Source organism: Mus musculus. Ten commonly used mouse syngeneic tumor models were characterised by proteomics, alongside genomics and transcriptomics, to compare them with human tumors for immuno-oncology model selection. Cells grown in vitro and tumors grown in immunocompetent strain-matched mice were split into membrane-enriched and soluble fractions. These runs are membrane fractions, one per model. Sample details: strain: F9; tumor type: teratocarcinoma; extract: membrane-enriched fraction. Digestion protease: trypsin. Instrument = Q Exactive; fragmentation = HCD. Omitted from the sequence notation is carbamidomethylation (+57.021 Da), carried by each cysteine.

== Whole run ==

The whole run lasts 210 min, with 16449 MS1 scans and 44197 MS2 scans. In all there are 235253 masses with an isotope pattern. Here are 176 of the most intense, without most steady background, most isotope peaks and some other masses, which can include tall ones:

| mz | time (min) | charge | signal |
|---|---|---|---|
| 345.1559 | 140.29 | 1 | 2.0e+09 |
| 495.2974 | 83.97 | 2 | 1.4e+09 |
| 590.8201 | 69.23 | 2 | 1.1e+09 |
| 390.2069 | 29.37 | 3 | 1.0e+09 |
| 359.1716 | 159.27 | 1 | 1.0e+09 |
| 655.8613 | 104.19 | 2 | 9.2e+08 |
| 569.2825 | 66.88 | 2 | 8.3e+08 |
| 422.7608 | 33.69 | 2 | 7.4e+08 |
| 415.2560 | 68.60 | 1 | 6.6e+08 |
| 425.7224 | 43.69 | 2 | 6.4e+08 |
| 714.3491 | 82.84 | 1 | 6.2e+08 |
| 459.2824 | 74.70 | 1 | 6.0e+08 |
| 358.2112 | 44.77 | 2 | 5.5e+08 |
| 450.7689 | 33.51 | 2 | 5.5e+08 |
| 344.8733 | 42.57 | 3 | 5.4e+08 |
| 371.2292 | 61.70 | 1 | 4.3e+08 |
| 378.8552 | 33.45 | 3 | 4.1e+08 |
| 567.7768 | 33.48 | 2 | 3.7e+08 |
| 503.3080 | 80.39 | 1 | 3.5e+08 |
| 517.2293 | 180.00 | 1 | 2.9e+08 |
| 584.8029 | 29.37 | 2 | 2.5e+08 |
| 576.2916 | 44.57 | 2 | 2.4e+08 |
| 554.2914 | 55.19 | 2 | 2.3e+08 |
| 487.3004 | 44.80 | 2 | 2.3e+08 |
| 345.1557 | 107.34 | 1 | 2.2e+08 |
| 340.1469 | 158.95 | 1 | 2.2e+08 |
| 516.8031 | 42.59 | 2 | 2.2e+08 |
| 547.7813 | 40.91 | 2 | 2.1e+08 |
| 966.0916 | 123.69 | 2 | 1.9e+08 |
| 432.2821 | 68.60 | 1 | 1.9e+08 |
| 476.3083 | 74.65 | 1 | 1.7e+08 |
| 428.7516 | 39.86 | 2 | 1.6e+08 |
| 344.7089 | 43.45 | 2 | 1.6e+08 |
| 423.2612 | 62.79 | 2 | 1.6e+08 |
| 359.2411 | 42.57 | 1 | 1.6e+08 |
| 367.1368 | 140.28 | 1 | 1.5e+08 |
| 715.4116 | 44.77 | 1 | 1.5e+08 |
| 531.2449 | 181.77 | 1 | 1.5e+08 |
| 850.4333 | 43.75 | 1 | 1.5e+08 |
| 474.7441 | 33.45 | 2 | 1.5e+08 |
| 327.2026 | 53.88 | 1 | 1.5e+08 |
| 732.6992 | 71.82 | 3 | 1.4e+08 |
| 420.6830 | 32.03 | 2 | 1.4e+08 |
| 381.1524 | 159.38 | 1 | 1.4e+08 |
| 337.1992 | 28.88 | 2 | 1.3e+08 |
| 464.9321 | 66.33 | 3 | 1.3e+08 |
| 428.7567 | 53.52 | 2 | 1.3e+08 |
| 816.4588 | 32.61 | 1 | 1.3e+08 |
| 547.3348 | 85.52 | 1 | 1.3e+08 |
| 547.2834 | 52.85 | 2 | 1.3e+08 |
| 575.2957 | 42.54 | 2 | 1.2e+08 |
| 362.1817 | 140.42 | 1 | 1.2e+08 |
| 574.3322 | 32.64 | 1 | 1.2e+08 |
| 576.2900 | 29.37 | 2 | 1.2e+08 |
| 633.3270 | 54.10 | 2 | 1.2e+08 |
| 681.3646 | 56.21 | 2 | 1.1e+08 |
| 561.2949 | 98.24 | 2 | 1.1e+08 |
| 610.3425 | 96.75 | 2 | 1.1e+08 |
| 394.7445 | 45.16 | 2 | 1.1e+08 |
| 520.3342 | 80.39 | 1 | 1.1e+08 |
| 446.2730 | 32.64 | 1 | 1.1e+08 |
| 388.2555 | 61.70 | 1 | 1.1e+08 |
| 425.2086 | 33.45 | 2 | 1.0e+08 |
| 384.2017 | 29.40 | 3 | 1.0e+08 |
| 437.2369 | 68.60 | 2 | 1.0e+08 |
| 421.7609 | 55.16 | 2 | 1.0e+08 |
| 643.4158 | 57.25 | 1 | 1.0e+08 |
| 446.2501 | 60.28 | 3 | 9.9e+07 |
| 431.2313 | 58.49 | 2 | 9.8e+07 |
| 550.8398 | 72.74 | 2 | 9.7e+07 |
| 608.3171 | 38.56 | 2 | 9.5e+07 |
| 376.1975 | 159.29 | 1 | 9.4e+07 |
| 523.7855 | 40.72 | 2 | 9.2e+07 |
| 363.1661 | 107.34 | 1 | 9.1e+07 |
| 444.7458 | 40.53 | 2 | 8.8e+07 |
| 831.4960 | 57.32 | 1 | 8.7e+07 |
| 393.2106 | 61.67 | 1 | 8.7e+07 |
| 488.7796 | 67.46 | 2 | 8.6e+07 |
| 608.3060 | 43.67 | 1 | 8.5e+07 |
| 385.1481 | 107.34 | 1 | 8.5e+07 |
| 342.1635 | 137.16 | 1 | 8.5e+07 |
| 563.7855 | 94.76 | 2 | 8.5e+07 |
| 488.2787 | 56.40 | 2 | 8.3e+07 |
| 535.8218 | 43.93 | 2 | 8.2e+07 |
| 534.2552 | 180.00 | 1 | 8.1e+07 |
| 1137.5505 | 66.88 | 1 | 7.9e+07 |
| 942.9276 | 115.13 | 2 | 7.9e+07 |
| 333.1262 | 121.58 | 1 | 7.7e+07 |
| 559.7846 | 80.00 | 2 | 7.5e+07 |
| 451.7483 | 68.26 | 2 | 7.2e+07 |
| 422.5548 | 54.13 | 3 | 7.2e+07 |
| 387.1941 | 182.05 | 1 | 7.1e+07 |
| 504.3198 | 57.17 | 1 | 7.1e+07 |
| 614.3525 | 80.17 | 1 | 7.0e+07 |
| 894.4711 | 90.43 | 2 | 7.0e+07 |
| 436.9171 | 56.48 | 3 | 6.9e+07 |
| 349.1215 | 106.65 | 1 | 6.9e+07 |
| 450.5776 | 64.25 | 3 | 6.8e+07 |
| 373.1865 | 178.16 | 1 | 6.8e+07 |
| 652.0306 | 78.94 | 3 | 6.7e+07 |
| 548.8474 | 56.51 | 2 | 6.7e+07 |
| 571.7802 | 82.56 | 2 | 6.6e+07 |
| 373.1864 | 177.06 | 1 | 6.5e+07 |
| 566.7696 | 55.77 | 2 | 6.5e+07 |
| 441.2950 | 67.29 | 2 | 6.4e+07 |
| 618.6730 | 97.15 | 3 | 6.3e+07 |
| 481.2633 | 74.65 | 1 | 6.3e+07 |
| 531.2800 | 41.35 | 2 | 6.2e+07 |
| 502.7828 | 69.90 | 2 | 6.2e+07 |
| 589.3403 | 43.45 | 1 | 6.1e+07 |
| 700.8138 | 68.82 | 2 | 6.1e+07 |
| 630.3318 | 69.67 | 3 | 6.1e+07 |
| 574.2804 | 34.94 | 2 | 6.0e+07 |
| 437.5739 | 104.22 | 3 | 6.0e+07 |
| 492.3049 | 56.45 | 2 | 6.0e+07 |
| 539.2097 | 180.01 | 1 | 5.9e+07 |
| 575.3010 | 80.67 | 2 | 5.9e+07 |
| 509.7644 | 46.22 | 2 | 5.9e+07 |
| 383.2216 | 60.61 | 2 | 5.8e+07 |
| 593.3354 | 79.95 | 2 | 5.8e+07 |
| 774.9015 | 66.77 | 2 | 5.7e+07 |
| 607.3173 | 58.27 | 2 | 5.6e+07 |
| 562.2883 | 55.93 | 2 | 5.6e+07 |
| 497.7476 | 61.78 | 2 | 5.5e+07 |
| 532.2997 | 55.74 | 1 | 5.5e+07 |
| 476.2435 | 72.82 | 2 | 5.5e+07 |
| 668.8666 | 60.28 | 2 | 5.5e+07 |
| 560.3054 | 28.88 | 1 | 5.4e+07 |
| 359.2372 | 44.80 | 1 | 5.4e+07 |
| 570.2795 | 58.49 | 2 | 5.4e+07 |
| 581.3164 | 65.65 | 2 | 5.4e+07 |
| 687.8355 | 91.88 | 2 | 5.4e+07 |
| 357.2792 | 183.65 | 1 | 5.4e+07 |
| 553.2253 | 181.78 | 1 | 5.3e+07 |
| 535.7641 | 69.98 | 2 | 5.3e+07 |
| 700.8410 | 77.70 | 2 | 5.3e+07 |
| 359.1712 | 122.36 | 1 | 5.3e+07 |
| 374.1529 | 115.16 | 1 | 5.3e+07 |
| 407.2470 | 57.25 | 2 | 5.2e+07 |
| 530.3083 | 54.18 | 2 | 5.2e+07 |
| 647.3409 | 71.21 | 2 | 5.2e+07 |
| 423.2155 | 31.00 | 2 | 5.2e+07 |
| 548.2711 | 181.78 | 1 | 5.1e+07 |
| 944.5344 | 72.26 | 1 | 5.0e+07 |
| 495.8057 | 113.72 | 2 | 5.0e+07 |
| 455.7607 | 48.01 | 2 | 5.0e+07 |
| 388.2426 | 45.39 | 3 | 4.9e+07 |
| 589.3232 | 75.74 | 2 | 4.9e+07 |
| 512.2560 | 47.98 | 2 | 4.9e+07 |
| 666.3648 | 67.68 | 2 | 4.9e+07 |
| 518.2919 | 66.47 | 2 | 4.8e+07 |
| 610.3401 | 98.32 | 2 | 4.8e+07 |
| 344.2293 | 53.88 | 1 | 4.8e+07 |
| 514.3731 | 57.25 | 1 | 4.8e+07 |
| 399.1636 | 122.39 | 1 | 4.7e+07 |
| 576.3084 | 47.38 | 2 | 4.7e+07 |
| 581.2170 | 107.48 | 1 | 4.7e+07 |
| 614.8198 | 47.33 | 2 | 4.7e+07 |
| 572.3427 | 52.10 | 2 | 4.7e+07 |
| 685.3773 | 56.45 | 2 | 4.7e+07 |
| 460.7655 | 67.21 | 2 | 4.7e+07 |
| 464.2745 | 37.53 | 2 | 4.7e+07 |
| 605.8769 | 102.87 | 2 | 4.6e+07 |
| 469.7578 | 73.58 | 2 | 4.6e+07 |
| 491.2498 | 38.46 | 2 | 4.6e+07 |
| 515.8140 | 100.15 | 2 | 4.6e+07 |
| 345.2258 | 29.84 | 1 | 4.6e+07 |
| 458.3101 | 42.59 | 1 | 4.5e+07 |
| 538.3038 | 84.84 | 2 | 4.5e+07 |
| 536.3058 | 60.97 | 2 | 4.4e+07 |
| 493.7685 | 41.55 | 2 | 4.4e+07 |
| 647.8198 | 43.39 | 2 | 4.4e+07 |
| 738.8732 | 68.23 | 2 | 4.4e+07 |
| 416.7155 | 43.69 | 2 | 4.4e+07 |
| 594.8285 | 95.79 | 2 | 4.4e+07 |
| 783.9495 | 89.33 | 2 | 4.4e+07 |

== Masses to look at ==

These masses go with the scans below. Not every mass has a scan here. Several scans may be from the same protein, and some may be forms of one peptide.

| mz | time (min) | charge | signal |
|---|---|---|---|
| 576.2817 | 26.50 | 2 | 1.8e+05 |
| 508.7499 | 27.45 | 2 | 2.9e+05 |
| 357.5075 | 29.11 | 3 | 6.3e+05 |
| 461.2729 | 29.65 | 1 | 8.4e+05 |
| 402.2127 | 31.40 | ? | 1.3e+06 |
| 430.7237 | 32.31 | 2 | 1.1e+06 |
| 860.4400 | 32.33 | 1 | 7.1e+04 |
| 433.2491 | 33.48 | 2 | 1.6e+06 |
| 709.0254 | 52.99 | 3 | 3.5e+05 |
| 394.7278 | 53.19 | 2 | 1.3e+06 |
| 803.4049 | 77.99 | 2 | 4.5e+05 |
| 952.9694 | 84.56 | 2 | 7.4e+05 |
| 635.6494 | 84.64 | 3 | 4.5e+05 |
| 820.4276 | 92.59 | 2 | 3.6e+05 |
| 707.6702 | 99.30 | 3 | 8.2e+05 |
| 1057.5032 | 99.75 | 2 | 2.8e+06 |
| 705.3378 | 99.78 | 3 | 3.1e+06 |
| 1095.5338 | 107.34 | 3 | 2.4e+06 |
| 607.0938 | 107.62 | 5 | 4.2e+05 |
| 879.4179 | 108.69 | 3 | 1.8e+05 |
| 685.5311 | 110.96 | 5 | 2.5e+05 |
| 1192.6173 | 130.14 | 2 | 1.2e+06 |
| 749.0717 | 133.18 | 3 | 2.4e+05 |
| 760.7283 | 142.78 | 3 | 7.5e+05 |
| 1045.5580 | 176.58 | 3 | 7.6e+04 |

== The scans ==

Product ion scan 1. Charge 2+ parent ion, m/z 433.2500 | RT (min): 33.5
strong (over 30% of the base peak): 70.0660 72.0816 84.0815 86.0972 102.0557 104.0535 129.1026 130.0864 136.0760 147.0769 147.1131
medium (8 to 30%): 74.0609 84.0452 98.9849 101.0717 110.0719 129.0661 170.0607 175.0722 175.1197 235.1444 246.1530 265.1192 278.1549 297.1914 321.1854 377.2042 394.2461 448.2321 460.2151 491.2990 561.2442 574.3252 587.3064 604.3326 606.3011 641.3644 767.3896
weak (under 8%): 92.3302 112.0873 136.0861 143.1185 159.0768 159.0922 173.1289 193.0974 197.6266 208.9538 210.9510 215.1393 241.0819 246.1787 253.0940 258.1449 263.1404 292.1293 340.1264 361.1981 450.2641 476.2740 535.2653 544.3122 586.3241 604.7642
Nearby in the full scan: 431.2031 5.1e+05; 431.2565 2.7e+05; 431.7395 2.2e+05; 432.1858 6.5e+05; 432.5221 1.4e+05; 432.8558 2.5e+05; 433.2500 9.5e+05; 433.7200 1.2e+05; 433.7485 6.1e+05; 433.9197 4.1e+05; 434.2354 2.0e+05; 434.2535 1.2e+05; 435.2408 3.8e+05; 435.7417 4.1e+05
Peaks accounted for: no assignments
Proposed sequence: not identified
Some peaks fit a peptide that may have been co-isolated: KPAPPPAPPQATK (3+), giving 147.1131: y1, 297.1914: b3, 394.2461: b4, 491.2990: b5, 544.3122: y5, 641.3644: y6

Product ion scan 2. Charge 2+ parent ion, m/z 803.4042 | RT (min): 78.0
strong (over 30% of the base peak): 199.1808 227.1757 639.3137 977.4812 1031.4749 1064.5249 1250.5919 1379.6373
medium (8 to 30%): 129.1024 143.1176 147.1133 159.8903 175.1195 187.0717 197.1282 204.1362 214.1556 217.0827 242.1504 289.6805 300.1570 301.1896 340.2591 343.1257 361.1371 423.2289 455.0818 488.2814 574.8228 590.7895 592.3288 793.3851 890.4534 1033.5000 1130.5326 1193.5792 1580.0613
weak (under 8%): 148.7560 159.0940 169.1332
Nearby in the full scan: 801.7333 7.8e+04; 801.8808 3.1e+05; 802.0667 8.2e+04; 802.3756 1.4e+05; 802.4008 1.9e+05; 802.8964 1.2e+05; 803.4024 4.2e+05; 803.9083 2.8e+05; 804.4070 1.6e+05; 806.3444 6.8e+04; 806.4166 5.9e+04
Peaks accounted for: 175.1195: y1, 488.2814: y4, 890.4534: y8, 977.4812: y9, 1064.5249: y10, 1193.5792: y11, 1250.5919: y12, 1379.6373: y13, 227.1757: b2, 199.1808: a2, 187.0717: int. EG, 217.0827: int. ES, 300.1570: int. LEG, 361.1371: int. GESS
Proposed sequence: LLEGESSSSLDEAIR
Confidence: 0.99
Source protein: Growth hormone-regulated TBC protein 1 (Grtp1, Q9D3N8)

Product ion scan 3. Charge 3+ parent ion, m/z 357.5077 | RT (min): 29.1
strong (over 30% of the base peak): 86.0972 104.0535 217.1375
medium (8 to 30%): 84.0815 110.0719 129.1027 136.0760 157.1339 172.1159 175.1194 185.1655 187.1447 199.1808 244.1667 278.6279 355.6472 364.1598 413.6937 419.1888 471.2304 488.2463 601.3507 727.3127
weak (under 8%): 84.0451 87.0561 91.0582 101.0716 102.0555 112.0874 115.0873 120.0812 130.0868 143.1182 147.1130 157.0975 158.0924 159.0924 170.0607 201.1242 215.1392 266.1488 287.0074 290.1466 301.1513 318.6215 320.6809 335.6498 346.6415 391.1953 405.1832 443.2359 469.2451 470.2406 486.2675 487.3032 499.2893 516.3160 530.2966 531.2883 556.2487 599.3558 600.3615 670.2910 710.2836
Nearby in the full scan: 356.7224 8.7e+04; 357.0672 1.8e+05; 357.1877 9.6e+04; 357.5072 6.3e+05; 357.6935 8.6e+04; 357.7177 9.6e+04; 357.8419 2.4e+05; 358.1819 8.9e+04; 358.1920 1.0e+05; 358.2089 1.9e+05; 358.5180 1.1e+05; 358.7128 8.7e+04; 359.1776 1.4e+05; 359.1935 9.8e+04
Peaks accounted for: 175.1194: y1, 290.1466: y2, 419.1888: y3, 556.2487: y4, 278.6279: y4++, 670.2910: y5, 335.6498: y5++, 727.3127: y6, 364.1598: y6++, 413.6937: y7++, 470.2406: y8++, 158.0924: y1-NH3, 710.2836: y6-NH3, 355.6472: y6-NH3++, 405.1832: y7-NH3++, 217.1375: a2, 129.1027: int. VG-CO, 157.0975: int. VG, 84.0451: imm(E-H2O), 86.0972: imm(L/I), 87.0561: imm(N), 102.0555: imm(E), 104.0535: imm(M), 110.0719: imm(H), 112.0874: imm(R-NH3)
Proposed sequence: MIVGNHEDR
Confidence: 0.99
Source protein: Glycerol-3-phosphate acyltransferase 4 (Gpat4, Q8K2C8)

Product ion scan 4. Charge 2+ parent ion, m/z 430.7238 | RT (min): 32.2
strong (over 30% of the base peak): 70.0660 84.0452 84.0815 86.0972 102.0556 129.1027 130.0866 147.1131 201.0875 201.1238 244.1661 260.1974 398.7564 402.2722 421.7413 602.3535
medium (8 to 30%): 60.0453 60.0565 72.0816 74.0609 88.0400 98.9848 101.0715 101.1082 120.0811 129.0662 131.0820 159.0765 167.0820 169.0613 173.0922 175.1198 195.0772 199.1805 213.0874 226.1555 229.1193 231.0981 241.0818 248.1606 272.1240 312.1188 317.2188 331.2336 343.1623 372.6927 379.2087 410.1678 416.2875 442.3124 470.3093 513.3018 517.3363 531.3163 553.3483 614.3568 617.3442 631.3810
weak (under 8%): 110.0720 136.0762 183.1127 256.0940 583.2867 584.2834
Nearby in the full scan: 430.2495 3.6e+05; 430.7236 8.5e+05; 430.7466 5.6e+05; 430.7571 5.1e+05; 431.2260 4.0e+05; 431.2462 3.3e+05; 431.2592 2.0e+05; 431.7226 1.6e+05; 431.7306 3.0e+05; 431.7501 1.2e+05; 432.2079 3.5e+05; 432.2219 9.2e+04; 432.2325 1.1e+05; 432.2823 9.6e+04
Peaks accounted for: 147.1131: y1, 260.1974: y2, 331.2336: y3, 402.2722: y4, 531.3163: y5, 602.3535: y6, 129.1027: y1-H2O, 130.0866: y1-NH3, 513.3018: y5-H2O, 241.0818: b2-H2O, 312.1188: b3-H2O, 102.0556: a1, 231.0981: a2, 272.1240: int. AEA, 343.1623: int. AEAA, 84.0452: imm(E-H2O), 84.0815: imm(K-NH3), 86.0972: imm(L/I), 101.1082: imm(K)
Proposed sequence: EEAEAALK
Confidence: 0.99
Source protein: Regulator of microtubule dynamics protein 3 (Rmdn3, Q3UJU9)

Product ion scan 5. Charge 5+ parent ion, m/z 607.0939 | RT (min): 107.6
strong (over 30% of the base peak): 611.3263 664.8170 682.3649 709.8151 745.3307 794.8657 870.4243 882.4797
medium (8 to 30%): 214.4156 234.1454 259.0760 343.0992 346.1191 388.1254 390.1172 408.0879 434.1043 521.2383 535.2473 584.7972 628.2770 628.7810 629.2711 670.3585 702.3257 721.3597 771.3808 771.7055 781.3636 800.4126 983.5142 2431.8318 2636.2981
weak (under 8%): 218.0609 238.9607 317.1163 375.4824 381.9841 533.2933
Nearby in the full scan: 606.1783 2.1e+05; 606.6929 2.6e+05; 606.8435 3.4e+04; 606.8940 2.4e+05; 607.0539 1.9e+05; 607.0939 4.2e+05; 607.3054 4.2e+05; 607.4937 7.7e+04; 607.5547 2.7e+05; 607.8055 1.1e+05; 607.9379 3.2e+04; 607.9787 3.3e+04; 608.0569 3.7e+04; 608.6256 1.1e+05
Peaks accounted for: 234.1454: y2, 533.2933: y5, 670.3585: y6, 870.4243: y8, 983.5142: y9, 584.7972: y11++, 664.8170: y12++, 721.3597: y13++, 535.2473: b10++, 628.2770: b11++, 709.8151: b12++, 745.3307: b13++, 794.8657: b14++, 218.0609: int. CG, 346.1191: int. CGQ, 628.7810: b11++ M+1
Proposed sequence: KGDESAACHLWYAVLCGQLAEHEGISK as its M+2 isotope
Confidence: 0.90
Source protein: Regulator of microtubule dynamics protein 3 (Rmdn3, Q3UJU9)

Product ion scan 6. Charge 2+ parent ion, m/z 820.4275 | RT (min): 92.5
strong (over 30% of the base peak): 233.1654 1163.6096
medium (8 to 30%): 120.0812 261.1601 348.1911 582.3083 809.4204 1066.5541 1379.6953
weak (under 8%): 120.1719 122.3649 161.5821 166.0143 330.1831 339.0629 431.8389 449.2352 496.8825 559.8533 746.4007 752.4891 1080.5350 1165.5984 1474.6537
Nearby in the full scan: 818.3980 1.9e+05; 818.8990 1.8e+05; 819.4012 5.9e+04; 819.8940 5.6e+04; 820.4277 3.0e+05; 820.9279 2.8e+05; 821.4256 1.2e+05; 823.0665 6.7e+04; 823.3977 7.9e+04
Peaks accounted for: 809.4204: y7, 1066.5541: y10, 1163.6096: y11, 582.3083: y11++, 1379.6953: y13, 261.1601: b2, 348.1911: b3, 330.1831: b3-H2O, 233.1654: a2, 120.0812: imm(F)
Proposed sequence: IFSEPGSLSMTTITR
Confidence: 0.90
Source protein: Growth hormone-regulated TBC protein 1 (Grtp1, Q9D3N8)

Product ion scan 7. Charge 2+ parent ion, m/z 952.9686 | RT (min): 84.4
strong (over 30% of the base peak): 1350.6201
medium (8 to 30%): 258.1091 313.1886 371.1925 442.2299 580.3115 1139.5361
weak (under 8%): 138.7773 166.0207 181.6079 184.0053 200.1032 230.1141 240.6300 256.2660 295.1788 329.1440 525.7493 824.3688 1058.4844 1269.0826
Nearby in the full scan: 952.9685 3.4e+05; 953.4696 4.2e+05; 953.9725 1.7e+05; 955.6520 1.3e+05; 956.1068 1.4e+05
Peaks accounted for: 580.3115: y5, 824.3688: y7, 1350.6201: y12, 313.1886: b3, 442.2299: b4, 295.1788: b3-H2O, 200.1032: int. AQ, 230.1141: int. QE-CO, 258.1091: int. QE, 329.1440: int. AQE, 371.1925: int. QEL
Proposed sequence: LAQELPDVTNEDSAFQK
Confidence: 0.90
Source protein: Regulator of microtubule dynamics protein 3 (Rmdn3, Q3UJU9)

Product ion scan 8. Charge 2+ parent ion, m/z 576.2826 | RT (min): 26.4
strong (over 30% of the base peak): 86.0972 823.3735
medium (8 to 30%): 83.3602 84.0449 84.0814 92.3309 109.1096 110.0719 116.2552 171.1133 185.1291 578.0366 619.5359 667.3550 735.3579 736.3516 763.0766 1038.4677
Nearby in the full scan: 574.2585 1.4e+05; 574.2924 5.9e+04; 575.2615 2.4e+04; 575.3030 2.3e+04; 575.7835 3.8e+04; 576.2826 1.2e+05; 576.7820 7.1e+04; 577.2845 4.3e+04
Peaks accounted for: 736.3516: y8, 823.3735: y9, 1038.4677: y12, 171.1133: b2, 84.0814: imm(K-NH3), 86.0972: imm(L/I)
Proposed sequence: IGSASSSADAASK
Confidence: 0.90
Source protein: Dual E2 ubiquitin-conjugating enzyme/E3 ubiquitin-protein ligase BIRC6 (Birc6, O88738)

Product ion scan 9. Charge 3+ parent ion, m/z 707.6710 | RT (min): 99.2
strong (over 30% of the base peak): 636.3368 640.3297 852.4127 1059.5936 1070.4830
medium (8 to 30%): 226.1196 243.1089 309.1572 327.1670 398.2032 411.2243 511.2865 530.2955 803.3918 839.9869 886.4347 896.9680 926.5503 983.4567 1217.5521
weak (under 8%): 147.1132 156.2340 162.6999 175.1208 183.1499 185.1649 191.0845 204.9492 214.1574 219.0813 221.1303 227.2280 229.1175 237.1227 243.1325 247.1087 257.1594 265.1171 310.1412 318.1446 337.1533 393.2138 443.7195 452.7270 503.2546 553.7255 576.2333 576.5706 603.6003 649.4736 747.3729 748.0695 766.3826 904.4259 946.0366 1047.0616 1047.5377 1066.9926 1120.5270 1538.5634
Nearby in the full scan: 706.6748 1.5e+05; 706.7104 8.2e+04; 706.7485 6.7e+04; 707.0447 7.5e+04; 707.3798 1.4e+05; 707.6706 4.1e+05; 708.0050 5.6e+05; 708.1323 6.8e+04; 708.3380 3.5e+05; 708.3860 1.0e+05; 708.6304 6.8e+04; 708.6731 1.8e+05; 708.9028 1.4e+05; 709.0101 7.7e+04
Peaks accounted for: no assignments
Proposed sequence: unknown

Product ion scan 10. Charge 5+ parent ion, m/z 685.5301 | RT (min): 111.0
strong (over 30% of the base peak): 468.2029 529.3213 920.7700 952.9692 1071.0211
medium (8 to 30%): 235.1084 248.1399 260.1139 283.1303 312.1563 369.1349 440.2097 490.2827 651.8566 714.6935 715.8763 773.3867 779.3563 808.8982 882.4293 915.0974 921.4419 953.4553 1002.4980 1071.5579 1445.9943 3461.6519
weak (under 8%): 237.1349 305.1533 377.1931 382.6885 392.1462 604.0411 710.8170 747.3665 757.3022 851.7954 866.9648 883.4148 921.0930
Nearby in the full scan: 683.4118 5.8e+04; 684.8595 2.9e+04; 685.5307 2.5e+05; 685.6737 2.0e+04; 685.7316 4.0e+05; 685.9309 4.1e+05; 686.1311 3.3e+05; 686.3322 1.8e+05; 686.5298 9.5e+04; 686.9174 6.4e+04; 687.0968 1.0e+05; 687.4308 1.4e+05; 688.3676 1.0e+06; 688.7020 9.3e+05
Peaks accounted for: 490.2827: y4, 529.3213: y9++, 715.8763: y12++, 773.3867: y13++, 808.8982: y14++, 952.9692: y17++, 1002.4980: y18++, 1071.0211: y19++, 747.3665: y20+++, 882.4293: y23+++, 920.7700: y24+++, 369.1349: b3, 468.2029: b4, 283.1303: b5++, 779.3563: b7, 710.8170: b12++, 237.1349: y4-NH3++, 440.2097: a4, 312.1563: int. PVD, 392.1462: int. DFE
Proposed sequence: HACVPVDFEEVHVSSNADEEDIRNAIMAIR
Confidence: 0.90
Source protein: Isocitrate dehydrogenase [NAD] subunit gamma 1, mitochondrial (Idh3g, P70404)

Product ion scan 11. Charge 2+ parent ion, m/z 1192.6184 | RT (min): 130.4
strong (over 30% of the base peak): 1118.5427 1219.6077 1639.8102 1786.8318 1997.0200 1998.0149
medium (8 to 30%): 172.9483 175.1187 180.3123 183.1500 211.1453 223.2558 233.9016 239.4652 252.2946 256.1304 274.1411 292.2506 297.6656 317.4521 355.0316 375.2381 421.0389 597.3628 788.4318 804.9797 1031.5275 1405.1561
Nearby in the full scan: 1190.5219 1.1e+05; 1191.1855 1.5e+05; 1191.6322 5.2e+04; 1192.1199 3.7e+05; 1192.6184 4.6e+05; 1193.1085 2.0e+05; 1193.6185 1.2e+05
Peaks accounted for: no assignments
Proposed sequence: unknown

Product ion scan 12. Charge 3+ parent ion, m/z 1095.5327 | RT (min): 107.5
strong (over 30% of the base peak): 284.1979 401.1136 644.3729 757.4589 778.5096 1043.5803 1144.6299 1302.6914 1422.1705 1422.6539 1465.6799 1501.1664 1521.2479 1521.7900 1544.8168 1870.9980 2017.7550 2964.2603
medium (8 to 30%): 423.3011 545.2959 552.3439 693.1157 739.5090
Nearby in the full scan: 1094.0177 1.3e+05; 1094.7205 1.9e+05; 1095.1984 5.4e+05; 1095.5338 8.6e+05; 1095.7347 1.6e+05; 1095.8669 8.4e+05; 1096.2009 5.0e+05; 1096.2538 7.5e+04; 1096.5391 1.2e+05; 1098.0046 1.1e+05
Peaks accounted for: 644.3729: y5, 757.4589: y6, 1043.5803: y9, 1144.6299: y10, 1302.6914: y12, 1544.8168: y15, 284.1979: b3
Proposed sequence: AVLASMDNENMHTPDIGGQGTTSQAIQDIIR as its M+1 isotope
Confidence: 0.30
Close rivals: AVLASMDNEN[+0.9840]MHTPDIGGQGTTSQAIQDIIR, 0.15; AVLASMDN[+0.9840]ENMHTPDIGGQGTTSQAIQDIIR, 0.15
Source protein: Isocitrate dehydrogenase [NAD] subunit gamma 1, mitochondrial (Idh3g, P70404), if the peptide is right

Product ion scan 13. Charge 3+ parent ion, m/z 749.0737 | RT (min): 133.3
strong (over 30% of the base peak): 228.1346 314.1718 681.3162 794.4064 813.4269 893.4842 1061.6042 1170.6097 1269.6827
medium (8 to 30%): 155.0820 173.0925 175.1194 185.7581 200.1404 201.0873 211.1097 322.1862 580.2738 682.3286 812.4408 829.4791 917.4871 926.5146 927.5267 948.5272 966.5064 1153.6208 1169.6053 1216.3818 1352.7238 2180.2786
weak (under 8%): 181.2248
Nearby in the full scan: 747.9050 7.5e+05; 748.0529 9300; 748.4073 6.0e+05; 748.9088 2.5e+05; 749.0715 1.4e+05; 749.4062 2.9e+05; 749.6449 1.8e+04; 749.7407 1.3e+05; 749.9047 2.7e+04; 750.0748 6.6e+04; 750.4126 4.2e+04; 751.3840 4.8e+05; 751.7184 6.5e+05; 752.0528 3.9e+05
Peaks accounted for: 175.1194: y1, 322.1862: y2, 580.2738: y4, 681.3162: y5, 794.4064: y6, 893.4842: y7, 966.5064: y16++, 201.0873: b2, 314.1718: b3, 948.5272: b9, 1061.6042: b10, 1352.7238: b12, 173.0925: a2, 200.1404: int. QV-CO, 228.1346: int. QV
Proposed sequence: AEIVLLDHGLYQVLTEEFR
Confidence: 0.99
Source protein: AarF domain-containing protein kinase 1 (Adck1, Q9D0L4)

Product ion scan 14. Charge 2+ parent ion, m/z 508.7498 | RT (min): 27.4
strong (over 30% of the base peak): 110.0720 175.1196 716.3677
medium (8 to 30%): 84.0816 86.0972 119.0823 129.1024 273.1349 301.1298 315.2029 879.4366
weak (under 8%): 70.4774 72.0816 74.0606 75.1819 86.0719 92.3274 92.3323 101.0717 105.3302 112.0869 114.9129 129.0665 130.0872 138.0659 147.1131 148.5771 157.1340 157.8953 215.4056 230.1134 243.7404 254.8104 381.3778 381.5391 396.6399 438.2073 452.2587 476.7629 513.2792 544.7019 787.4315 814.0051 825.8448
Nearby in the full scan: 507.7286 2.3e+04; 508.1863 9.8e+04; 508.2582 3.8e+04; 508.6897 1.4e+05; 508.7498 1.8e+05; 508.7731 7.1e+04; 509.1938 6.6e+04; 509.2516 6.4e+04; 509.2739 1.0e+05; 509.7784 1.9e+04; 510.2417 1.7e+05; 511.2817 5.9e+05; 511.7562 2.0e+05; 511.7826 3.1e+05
Peaks accounted for: 175.1196: y1, 716.3677: y6, 879.4366: y7, 301.1298: b2, 513.2792: y4-H2O, 273.1349: a2, 86.0972: imm(L/I), 101.0717: imm(Q), 110.0720: imm(H), 112.0869: imm(R-NH3)
Proposed sequence: HYGQQIDR
Confidence: 0.35
Source protein: Zinc phosphodiesterase ELAC protein 2 (Elac2, Q80Y81), if the peptide is right

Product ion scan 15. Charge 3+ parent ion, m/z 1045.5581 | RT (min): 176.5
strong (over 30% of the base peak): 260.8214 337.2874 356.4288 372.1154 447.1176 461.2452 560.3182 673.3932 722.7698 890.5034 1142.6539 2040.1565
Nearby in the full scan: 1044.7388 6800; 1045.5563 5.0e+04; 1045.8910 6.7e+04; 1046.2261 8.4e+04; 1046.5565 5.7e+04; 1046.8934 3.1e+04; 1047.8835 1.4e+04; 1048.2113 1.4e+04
Peaks accounted for: 461.2452: y5, 560.3182: y6, 673.3932: y7, 1142.6539: y11, 890.5034: b9
Proposed sequence: VPGPVQQALQSAEMSLDQIEQVILVGGATR
Confidence: 0.60
Source protein: Hypoxia up-regulated protein 1 (Hyou1, Q9JKR6), if the peptide is right

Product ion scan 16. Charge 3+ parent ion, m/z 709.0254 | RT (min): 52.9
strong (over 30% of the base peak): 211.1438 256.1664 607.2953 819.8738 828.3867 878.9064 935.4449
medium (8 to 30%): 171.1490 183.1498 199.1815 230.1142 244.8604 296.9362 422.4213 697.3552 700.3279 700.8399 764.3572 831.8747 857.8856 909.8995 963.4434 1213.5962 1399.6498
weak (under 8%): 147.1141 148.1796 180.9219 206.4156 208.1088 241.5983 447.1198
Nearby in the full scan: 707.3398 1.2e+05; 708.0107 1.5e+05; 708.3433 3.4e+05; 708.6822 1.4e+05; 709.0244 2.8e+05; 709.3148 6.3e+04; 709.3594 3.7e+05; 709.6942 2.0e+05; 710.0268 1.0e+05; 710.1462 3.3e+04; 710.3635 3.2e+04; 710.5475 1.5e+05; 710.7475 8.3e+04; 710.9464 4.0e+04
Peaks accounted for: 147.1141: y1, 607.2953: y10++, 1399.6498: y12, 700.3279: y12++, 764.3572: y13++, 828.3867: y14++, 878.9064: y15++, 935.4449: y16++, 256.1664: b3, 819.8738: y14-NH3++, 230.1142: int. TQ
Proposed sequence: AALLTQQADSPEDREPQQK
Confidence: 0.90
Source protein: Zinc phosphodiesterase ELAC protein 2 (Elac2, Q80Y81)

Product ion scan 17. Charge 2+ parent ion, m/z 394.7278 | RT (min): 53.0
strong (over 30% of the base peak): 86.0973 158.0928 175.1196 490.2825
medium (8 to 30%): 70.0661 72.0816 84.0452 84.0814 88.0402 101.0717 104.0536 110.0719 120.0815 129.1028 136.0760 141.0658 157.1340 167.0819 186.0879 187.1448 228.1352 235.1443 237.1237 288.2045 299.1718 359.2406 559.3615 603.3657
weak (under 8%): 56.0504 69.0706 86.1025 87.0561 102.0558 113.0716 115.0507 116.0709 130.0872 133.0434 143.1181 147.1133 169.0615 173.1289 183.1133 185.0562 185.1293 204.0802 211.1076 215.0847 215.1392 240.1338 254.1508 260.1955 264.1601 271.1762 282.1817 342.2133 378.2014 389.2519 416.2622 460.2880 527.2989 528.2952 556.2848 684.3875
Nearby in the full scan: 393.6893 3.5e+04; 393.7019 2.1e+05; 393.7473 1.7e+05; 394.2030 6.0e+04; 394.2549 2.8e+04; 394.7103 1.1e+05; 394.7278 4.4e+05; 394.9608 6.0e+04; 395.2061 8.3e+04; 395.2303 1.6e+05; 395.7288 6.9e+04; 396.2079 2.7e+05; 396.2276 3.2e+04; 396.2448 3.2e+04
Peaks accounted for: 175.1196: y1, 288.2045: y2, 359.2406: y3, 490.2825: y4, 603.3657: y5, 186.0879: b2, 299.1718: b3, 342.2133: y3-NH3, 169.0615: b2-NH3, 87.0561: a1, 158.0928: a2, 271.1762: a3, 157.1340: int. AI-CO, 185.1293: int. AI, 86.0973: imm(L/I), 104.0536: imm(M)
Proposed sequence: NAIMAIR
Confidence: 0.98
Source protein: Isocitrate dehydrogenase [NAD] subunit gamma 1, mitochondrial (Idh3g, P70404) (or a close relative)

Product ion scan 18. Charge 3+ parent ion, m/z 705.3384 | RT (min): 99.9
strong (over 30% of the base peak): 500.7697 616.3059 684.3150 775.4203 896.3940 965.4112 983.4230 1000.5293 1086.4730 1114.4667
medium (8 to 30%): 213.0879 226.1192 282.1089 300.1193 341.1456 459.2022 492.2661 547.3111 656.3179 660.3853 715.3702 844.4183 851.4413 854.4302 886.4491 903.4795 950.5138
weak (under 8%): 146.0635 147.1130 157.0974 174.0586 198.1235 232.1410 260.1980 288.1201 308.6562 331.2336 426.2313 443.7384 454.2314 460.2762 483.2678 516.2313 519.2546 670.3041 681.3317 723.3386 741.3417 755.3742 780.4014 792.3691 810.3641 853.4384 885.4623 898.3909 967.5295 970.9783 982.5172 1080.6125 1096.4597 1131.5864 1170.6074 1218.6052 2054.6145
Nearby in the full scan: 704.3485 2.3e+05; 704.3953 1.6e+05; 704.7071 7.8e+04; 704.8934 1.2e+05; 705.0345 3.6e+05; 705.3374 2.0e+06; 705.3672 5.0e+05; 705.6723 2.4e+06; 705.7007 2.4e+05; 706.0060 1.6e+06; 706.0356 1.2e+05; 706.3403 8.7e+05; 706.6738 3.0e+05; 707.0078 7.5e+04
Peaks accounted for: 147.1130: y1, 260.1980: y2, 331.2336: y3, 460.2762: y4, 547.3111: y5, 775.4203: y7, 903.4795: y8, 1000.5293: y9, 500.7697: y9++, 1218.6052: y11, 970.9783: y17++, 174.0586: b1, 459.2022: b3, 684.3150: b5, 896.3940: b7, 983.4230: b8, 1114.4667: b9, 885.4623: y8-H2O, 886.4491: y8-NH3, 982.5172: y9-H2O, 965.4112: b8-H2O, 1096.4597: b9-H2O, 146.0635: a1, 656.3179: a5, 1086.4730: a9, 198.1235: int. PQ-CO, 213.0879: int. PD, 226.1192: int. PQ, 282.1089: int. PDS-H2O, 288.1201: int. SEA, 300.1193: int. PDS, 341.1456: int. QPD, 454.2314: int. PQDL, 670.3041: int. PQDLSE
Proposed sequence: [+42.0106]-MERPQPDSMPQDLSEALK
Confidence: 0.99
Source protein: Heme oxygenase 1 (Hmox1, P14901)
Likely also present: LLHMADVAVYGVEVPGTEGR (3+), giving 232.1410: y2, 519.2546: y5, 616.3059: y6, 715.3702: y7, 844.4183: y8, 851.4413: b8, 950.5138: b9

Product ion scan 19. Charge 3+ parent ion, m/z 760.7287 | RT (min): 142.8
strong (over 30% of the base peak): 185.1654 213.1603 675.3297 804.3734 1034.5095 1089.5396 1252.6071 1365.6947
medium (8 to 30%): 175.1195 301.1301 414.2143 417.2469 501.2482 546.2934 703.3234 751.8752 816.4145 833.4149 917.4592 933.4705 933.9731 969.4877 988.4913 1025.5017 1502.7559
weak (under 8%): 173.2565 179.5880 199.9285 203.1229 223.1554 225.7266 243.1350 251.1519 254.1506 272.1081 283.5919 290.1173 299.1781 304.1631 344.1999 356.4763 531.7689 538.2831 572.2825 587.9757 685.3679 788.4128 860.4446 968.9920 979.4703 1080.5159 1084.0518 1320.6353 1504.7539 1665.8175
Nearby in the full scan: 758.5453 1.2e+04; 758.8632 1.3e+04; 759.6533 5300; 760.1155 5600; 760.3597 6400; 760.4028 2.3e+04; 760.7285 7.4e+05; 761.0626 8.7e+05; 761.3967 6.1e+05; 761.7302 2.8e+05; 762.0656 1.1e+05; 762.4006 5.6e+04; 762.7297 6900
Peaks accounted for: 175.1195: y1, 304.1631: y2, 417.2469: y3, 546.2934: y4, 675.3297: y5, 804.3734: y6, 917.4592: y7, 988.4913: y8, 1089.5396: y9, 1252.6071: y10, 1365.6947: y11, 1502.7559: y12, 751.8752: y12++, 1665.8175: y13, 833.4149: y13++, 933.4705: y15++, 968.9920: y16++, 1034.5095: y17++, 1084.0518: y18++, 213.1603: b2, 344.1999: b3, 1025.5017: y17-H2O++, 185.1654: a2, 223.1554: int. HI-CO, 243.1350: int. LE, 251.1519: int. HI, 272.1081: int. MAS-H2O, 290.1173: int. MAS, 301.1301: int. YH, 414.2143: int. LYH, 501.2482: int. SLYH, 933.9731: y15++ M+1, 969.4877: y16++ M+1
Proposed sequence: LVMASLYHIYTALEEEIER
Confidence: 0.99
Source protein: Heme oxygenase 1 (Hmox1, P14901)

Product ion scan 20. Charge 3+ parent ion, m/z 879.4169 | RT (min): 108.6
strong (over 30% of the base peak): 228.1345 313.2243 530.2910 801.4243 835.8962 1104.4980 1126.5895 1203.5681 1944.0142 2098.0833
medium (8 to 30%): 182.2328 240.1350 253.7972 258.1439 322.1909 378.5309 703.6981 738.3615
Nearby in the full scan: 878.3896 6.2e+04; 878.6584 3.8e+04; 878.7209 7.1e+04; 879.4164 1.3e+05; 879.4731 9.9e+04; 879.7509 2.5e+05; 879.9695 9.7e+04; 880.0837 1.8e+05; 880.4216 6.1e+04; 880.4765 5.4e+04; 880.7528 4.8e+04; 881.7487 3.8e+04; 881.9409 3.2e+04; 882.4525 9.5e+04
Peaks accounted for: 322.1909: y2, 530.2910: y4, 1104.4980: y9, 1203.5681: y10, 835.8962: y15++, 228.1345: b3
Proposed sequence: IGGIFEYADGPNAQVMNAEEHAFR
Confidence: 0.90
Source protein: Glutamate receptor ionotropic, kainate 3 (Grik3, B1AS29)

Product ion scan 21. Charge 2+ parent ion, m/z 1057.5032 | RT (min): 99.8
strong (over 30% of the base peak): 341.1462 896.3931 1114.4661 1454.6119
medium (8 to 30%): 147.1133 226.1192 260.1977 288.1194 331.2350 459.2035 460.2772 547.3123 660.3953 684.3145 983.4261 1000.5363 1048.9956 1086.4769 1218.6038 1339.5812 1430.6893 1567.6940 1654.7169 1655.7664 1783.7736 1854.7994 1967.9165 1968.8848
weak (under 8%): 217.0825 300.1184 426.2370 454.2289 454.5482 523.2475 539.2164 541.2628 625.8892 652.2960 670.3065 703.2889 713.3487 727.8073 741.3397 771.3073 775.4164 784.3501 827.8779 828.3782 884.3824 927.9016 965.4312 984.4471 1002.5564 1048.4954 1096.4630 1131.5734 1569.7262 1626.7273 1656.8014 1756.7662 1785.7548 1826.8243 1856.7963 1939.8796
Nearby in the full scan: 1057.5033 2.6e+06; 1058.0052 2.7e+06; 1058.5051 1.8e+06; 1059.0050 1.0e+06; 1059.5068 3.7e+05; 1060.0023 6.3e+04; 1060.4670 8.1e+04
Same neutral mass as scan 18, at another charge and at about the same time. Shared peaks include that scan's y1, y2, y3, y4, y5, y7, y9 and y11.
Peaks accounted for: 147.1133: y1, 260.1977: y2, 331.2350: y3, 460.2772: y4, 547.3123: y5, 660.3953: y6, 775.4164: y7, 1000.5363: y9, 1131.5734: y10, 1218.6038: y11, 1430.6893: y13, 459.2035: b3, 684.3145: b5, 896.3931: b7, 983.4261: b8, 1114.4661: b9, 1339.5812: b11, 1454.6119: b12, 727.8073: b12++, 1567.6940: b13, 784.3501: b13++, 1654.7169: b14, 1783.7736: b15, 1854.7994: b16, 927.9016: b16++, 984.4471: b17++, 1096.4630: b9-H2O, 1086.4769: a9, 1626.7273: a14, 1048.4954: precursor-H2O++, 1048.9956: precursor-NH3++, 217.0825: int. SE, 226.1192: int. PQ, 288.1194: int. SEA, 300.1184: int. PDS, 341.1462: int. QPD, 454.2289: int. PQDL, 541.2628: int. PQDLS, 670.3065: int. PQDLSE
Proposed sequence: [+42.0106]-MERPQPDSMPQDLSEALK
Confidence: 0.99
Source protein: Heme oxygenase 1 (Hmox1, P14901)

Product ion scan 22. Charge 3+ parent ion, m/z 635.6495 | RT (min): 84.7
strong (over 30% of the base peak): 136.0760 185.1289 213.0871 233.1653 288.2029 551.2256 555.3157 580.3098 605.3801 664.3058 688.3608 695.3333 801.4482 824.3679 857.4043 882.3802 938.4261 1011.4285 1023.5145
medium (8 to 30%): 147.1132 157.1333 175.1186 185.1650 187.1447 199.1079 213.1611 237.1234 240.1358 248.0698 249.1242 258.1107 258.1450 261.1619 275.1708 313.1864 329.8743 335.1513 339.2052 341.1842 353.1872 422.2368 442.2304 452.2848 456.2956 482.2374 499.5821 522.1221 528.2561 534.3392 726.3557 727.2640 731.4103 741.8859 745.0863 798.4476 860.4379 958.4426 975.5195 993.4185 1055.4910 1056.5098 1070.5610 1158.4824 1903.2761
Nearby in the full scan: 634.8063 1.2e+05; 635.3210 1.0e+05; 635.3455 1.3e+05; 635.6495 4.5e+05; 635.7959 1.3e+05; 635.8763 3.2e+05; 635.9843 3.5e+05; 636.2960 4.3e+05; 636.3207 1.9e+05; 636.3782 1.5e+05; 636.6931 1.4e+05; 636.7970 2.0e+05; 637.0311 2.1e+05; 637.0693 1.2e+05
Same neutral mass as scan 7, at another charge and at about the same time. Shared peaks include that scan's b3, b4, y5 and y7.
Peaks accounted for: 147.1132: y1, 275.1708: y2, 422.2368: y3, 580.3098: y5, 695.3333: y6, 824.3679: y7, 938.4261: y8, 185.1289: b2, 313.1864: b3, 442.2304: b4, 555.3157: b5, 258.1450: y2-NH3, 157.1333: a2
Proposed sequence: LAQELPDVTNEDSAFQK
Confidence: 0.99
Source protein: Regulator of microtubule dynamics protein 3 (Rmdn3, Q3UJU9)
Likely also present: LFESMLSECR (2+), giving 175.1186: y1, 261.1619: b2, 335.1513: y2, 551.2256: y4, 664.3058: y5, 882.3802: y7, 1011.4285: y8

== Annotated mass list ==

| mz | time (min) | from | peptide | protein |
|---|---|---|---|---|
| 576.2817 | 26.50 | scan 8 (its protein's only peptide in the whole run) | IGSASSSADAASK | Birc6 (rests on one peptide) |
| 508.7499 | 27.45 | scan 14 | HYGQQIDR (only a guess) | Elac2, if the peptide is right |
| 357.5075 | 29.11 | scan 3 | MIVGNHEDR | Gpat4 |
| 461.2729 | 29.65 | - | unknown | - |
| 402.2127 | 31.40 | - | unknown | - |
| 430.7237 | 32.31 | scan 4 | EEAEAALK | Rmdn3 |
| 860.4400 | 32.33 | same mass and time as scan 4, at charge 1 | EEAEAALK | Rmdn3 |
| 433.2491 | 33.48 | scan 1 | unknown | - |
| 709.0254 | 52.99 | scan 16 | AALLTQQADSPEDREPQQK | Elac2 |
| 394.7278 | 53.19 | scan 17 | NAIMAIR | Idh3g (or a close relative) |
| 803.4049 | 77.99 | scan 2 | LLEGESSSSLDEAIR | Grtp1 |
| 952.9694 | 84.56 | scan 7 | LAQELPDVTNEDSAFQK | Rmdn3 |
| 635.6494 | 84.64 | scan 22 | LAQELPDVTNEDSAFQK | Rmdn3 |
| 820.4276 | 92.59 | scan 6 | IFSEPGSLSMTTITR | Grtp1 |
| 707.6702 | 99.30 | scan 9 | unknown | - |
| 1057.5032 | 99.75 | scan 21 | [+42.0106]-MERPQPDSMPQDLSEALK | Hmox1 |
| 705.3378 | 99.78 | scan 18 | [+42.0106]-MERPQPDSMPQDLSEALK | Hmox1 |
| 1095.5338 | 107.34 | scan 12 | AVLASMDNENMHTPDIGGQGTTSQAIQDIIR as its M+1 isotope (only a guess) | Idh3g, if the peptide is right |
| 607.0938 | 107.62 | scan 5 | KGDESAACHLWYAVLCGQLAEHEGISK as its M+2 isotope | Rmdn3 |
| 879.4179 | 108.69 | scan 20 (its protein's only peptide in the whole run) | IGGIFEYADGPNAQVMNAEEHAFR | Grik3 (rests on one peptide) |
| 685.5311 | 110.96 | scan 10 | HACVPVDFEEVHVSSNADEEDIRNAIMAIR | Idh3g |
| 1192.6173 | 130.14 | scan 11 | unknown | - |
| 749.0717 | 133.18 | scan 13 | AEIVLLDHGLYQVLTEEFR | Adck1 |
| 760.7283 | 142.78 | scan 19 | LVMASLYHIYTALEEEIER | Hmox1 |
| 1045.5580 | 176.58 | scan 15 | VPGPVQQALQSAEMSLDQIEQVILVGGATR (uncertain) | Hyou1, if the peptide is right |

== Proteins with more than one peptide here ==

- Scans 2 and 6: 2 peptides of Growth hormone-regulated TBC protein 1 (Grtp1, Q9D3N8). These scans cover residues 104-118 and 332-346 of its 359 residues.
- Scans 4, 5, 7 and 22: 3 peptides of Regulator of microtubule dynamics protein 3 (Rmdn3, Q3UJU9). These scans cover residues 307-341 and 444-460 of its 470 residues.
- Scans 10 and 17: 2 peptides of Isocitrate dehydrogenase [NAD] subunit gamma 1, mitochondrial (Idh3g, P70404). These scans cover residues 79-108 of its 393 residues. 1 of the peptides could also come from a close relative. Scan 12 may belong here too.
- Scans 18, 19 and 21: 2 peptides of Heme oxygenase 1 (Hmox1, P14901). These scans cover residues 1-18 and 49-67 of its 289 residues.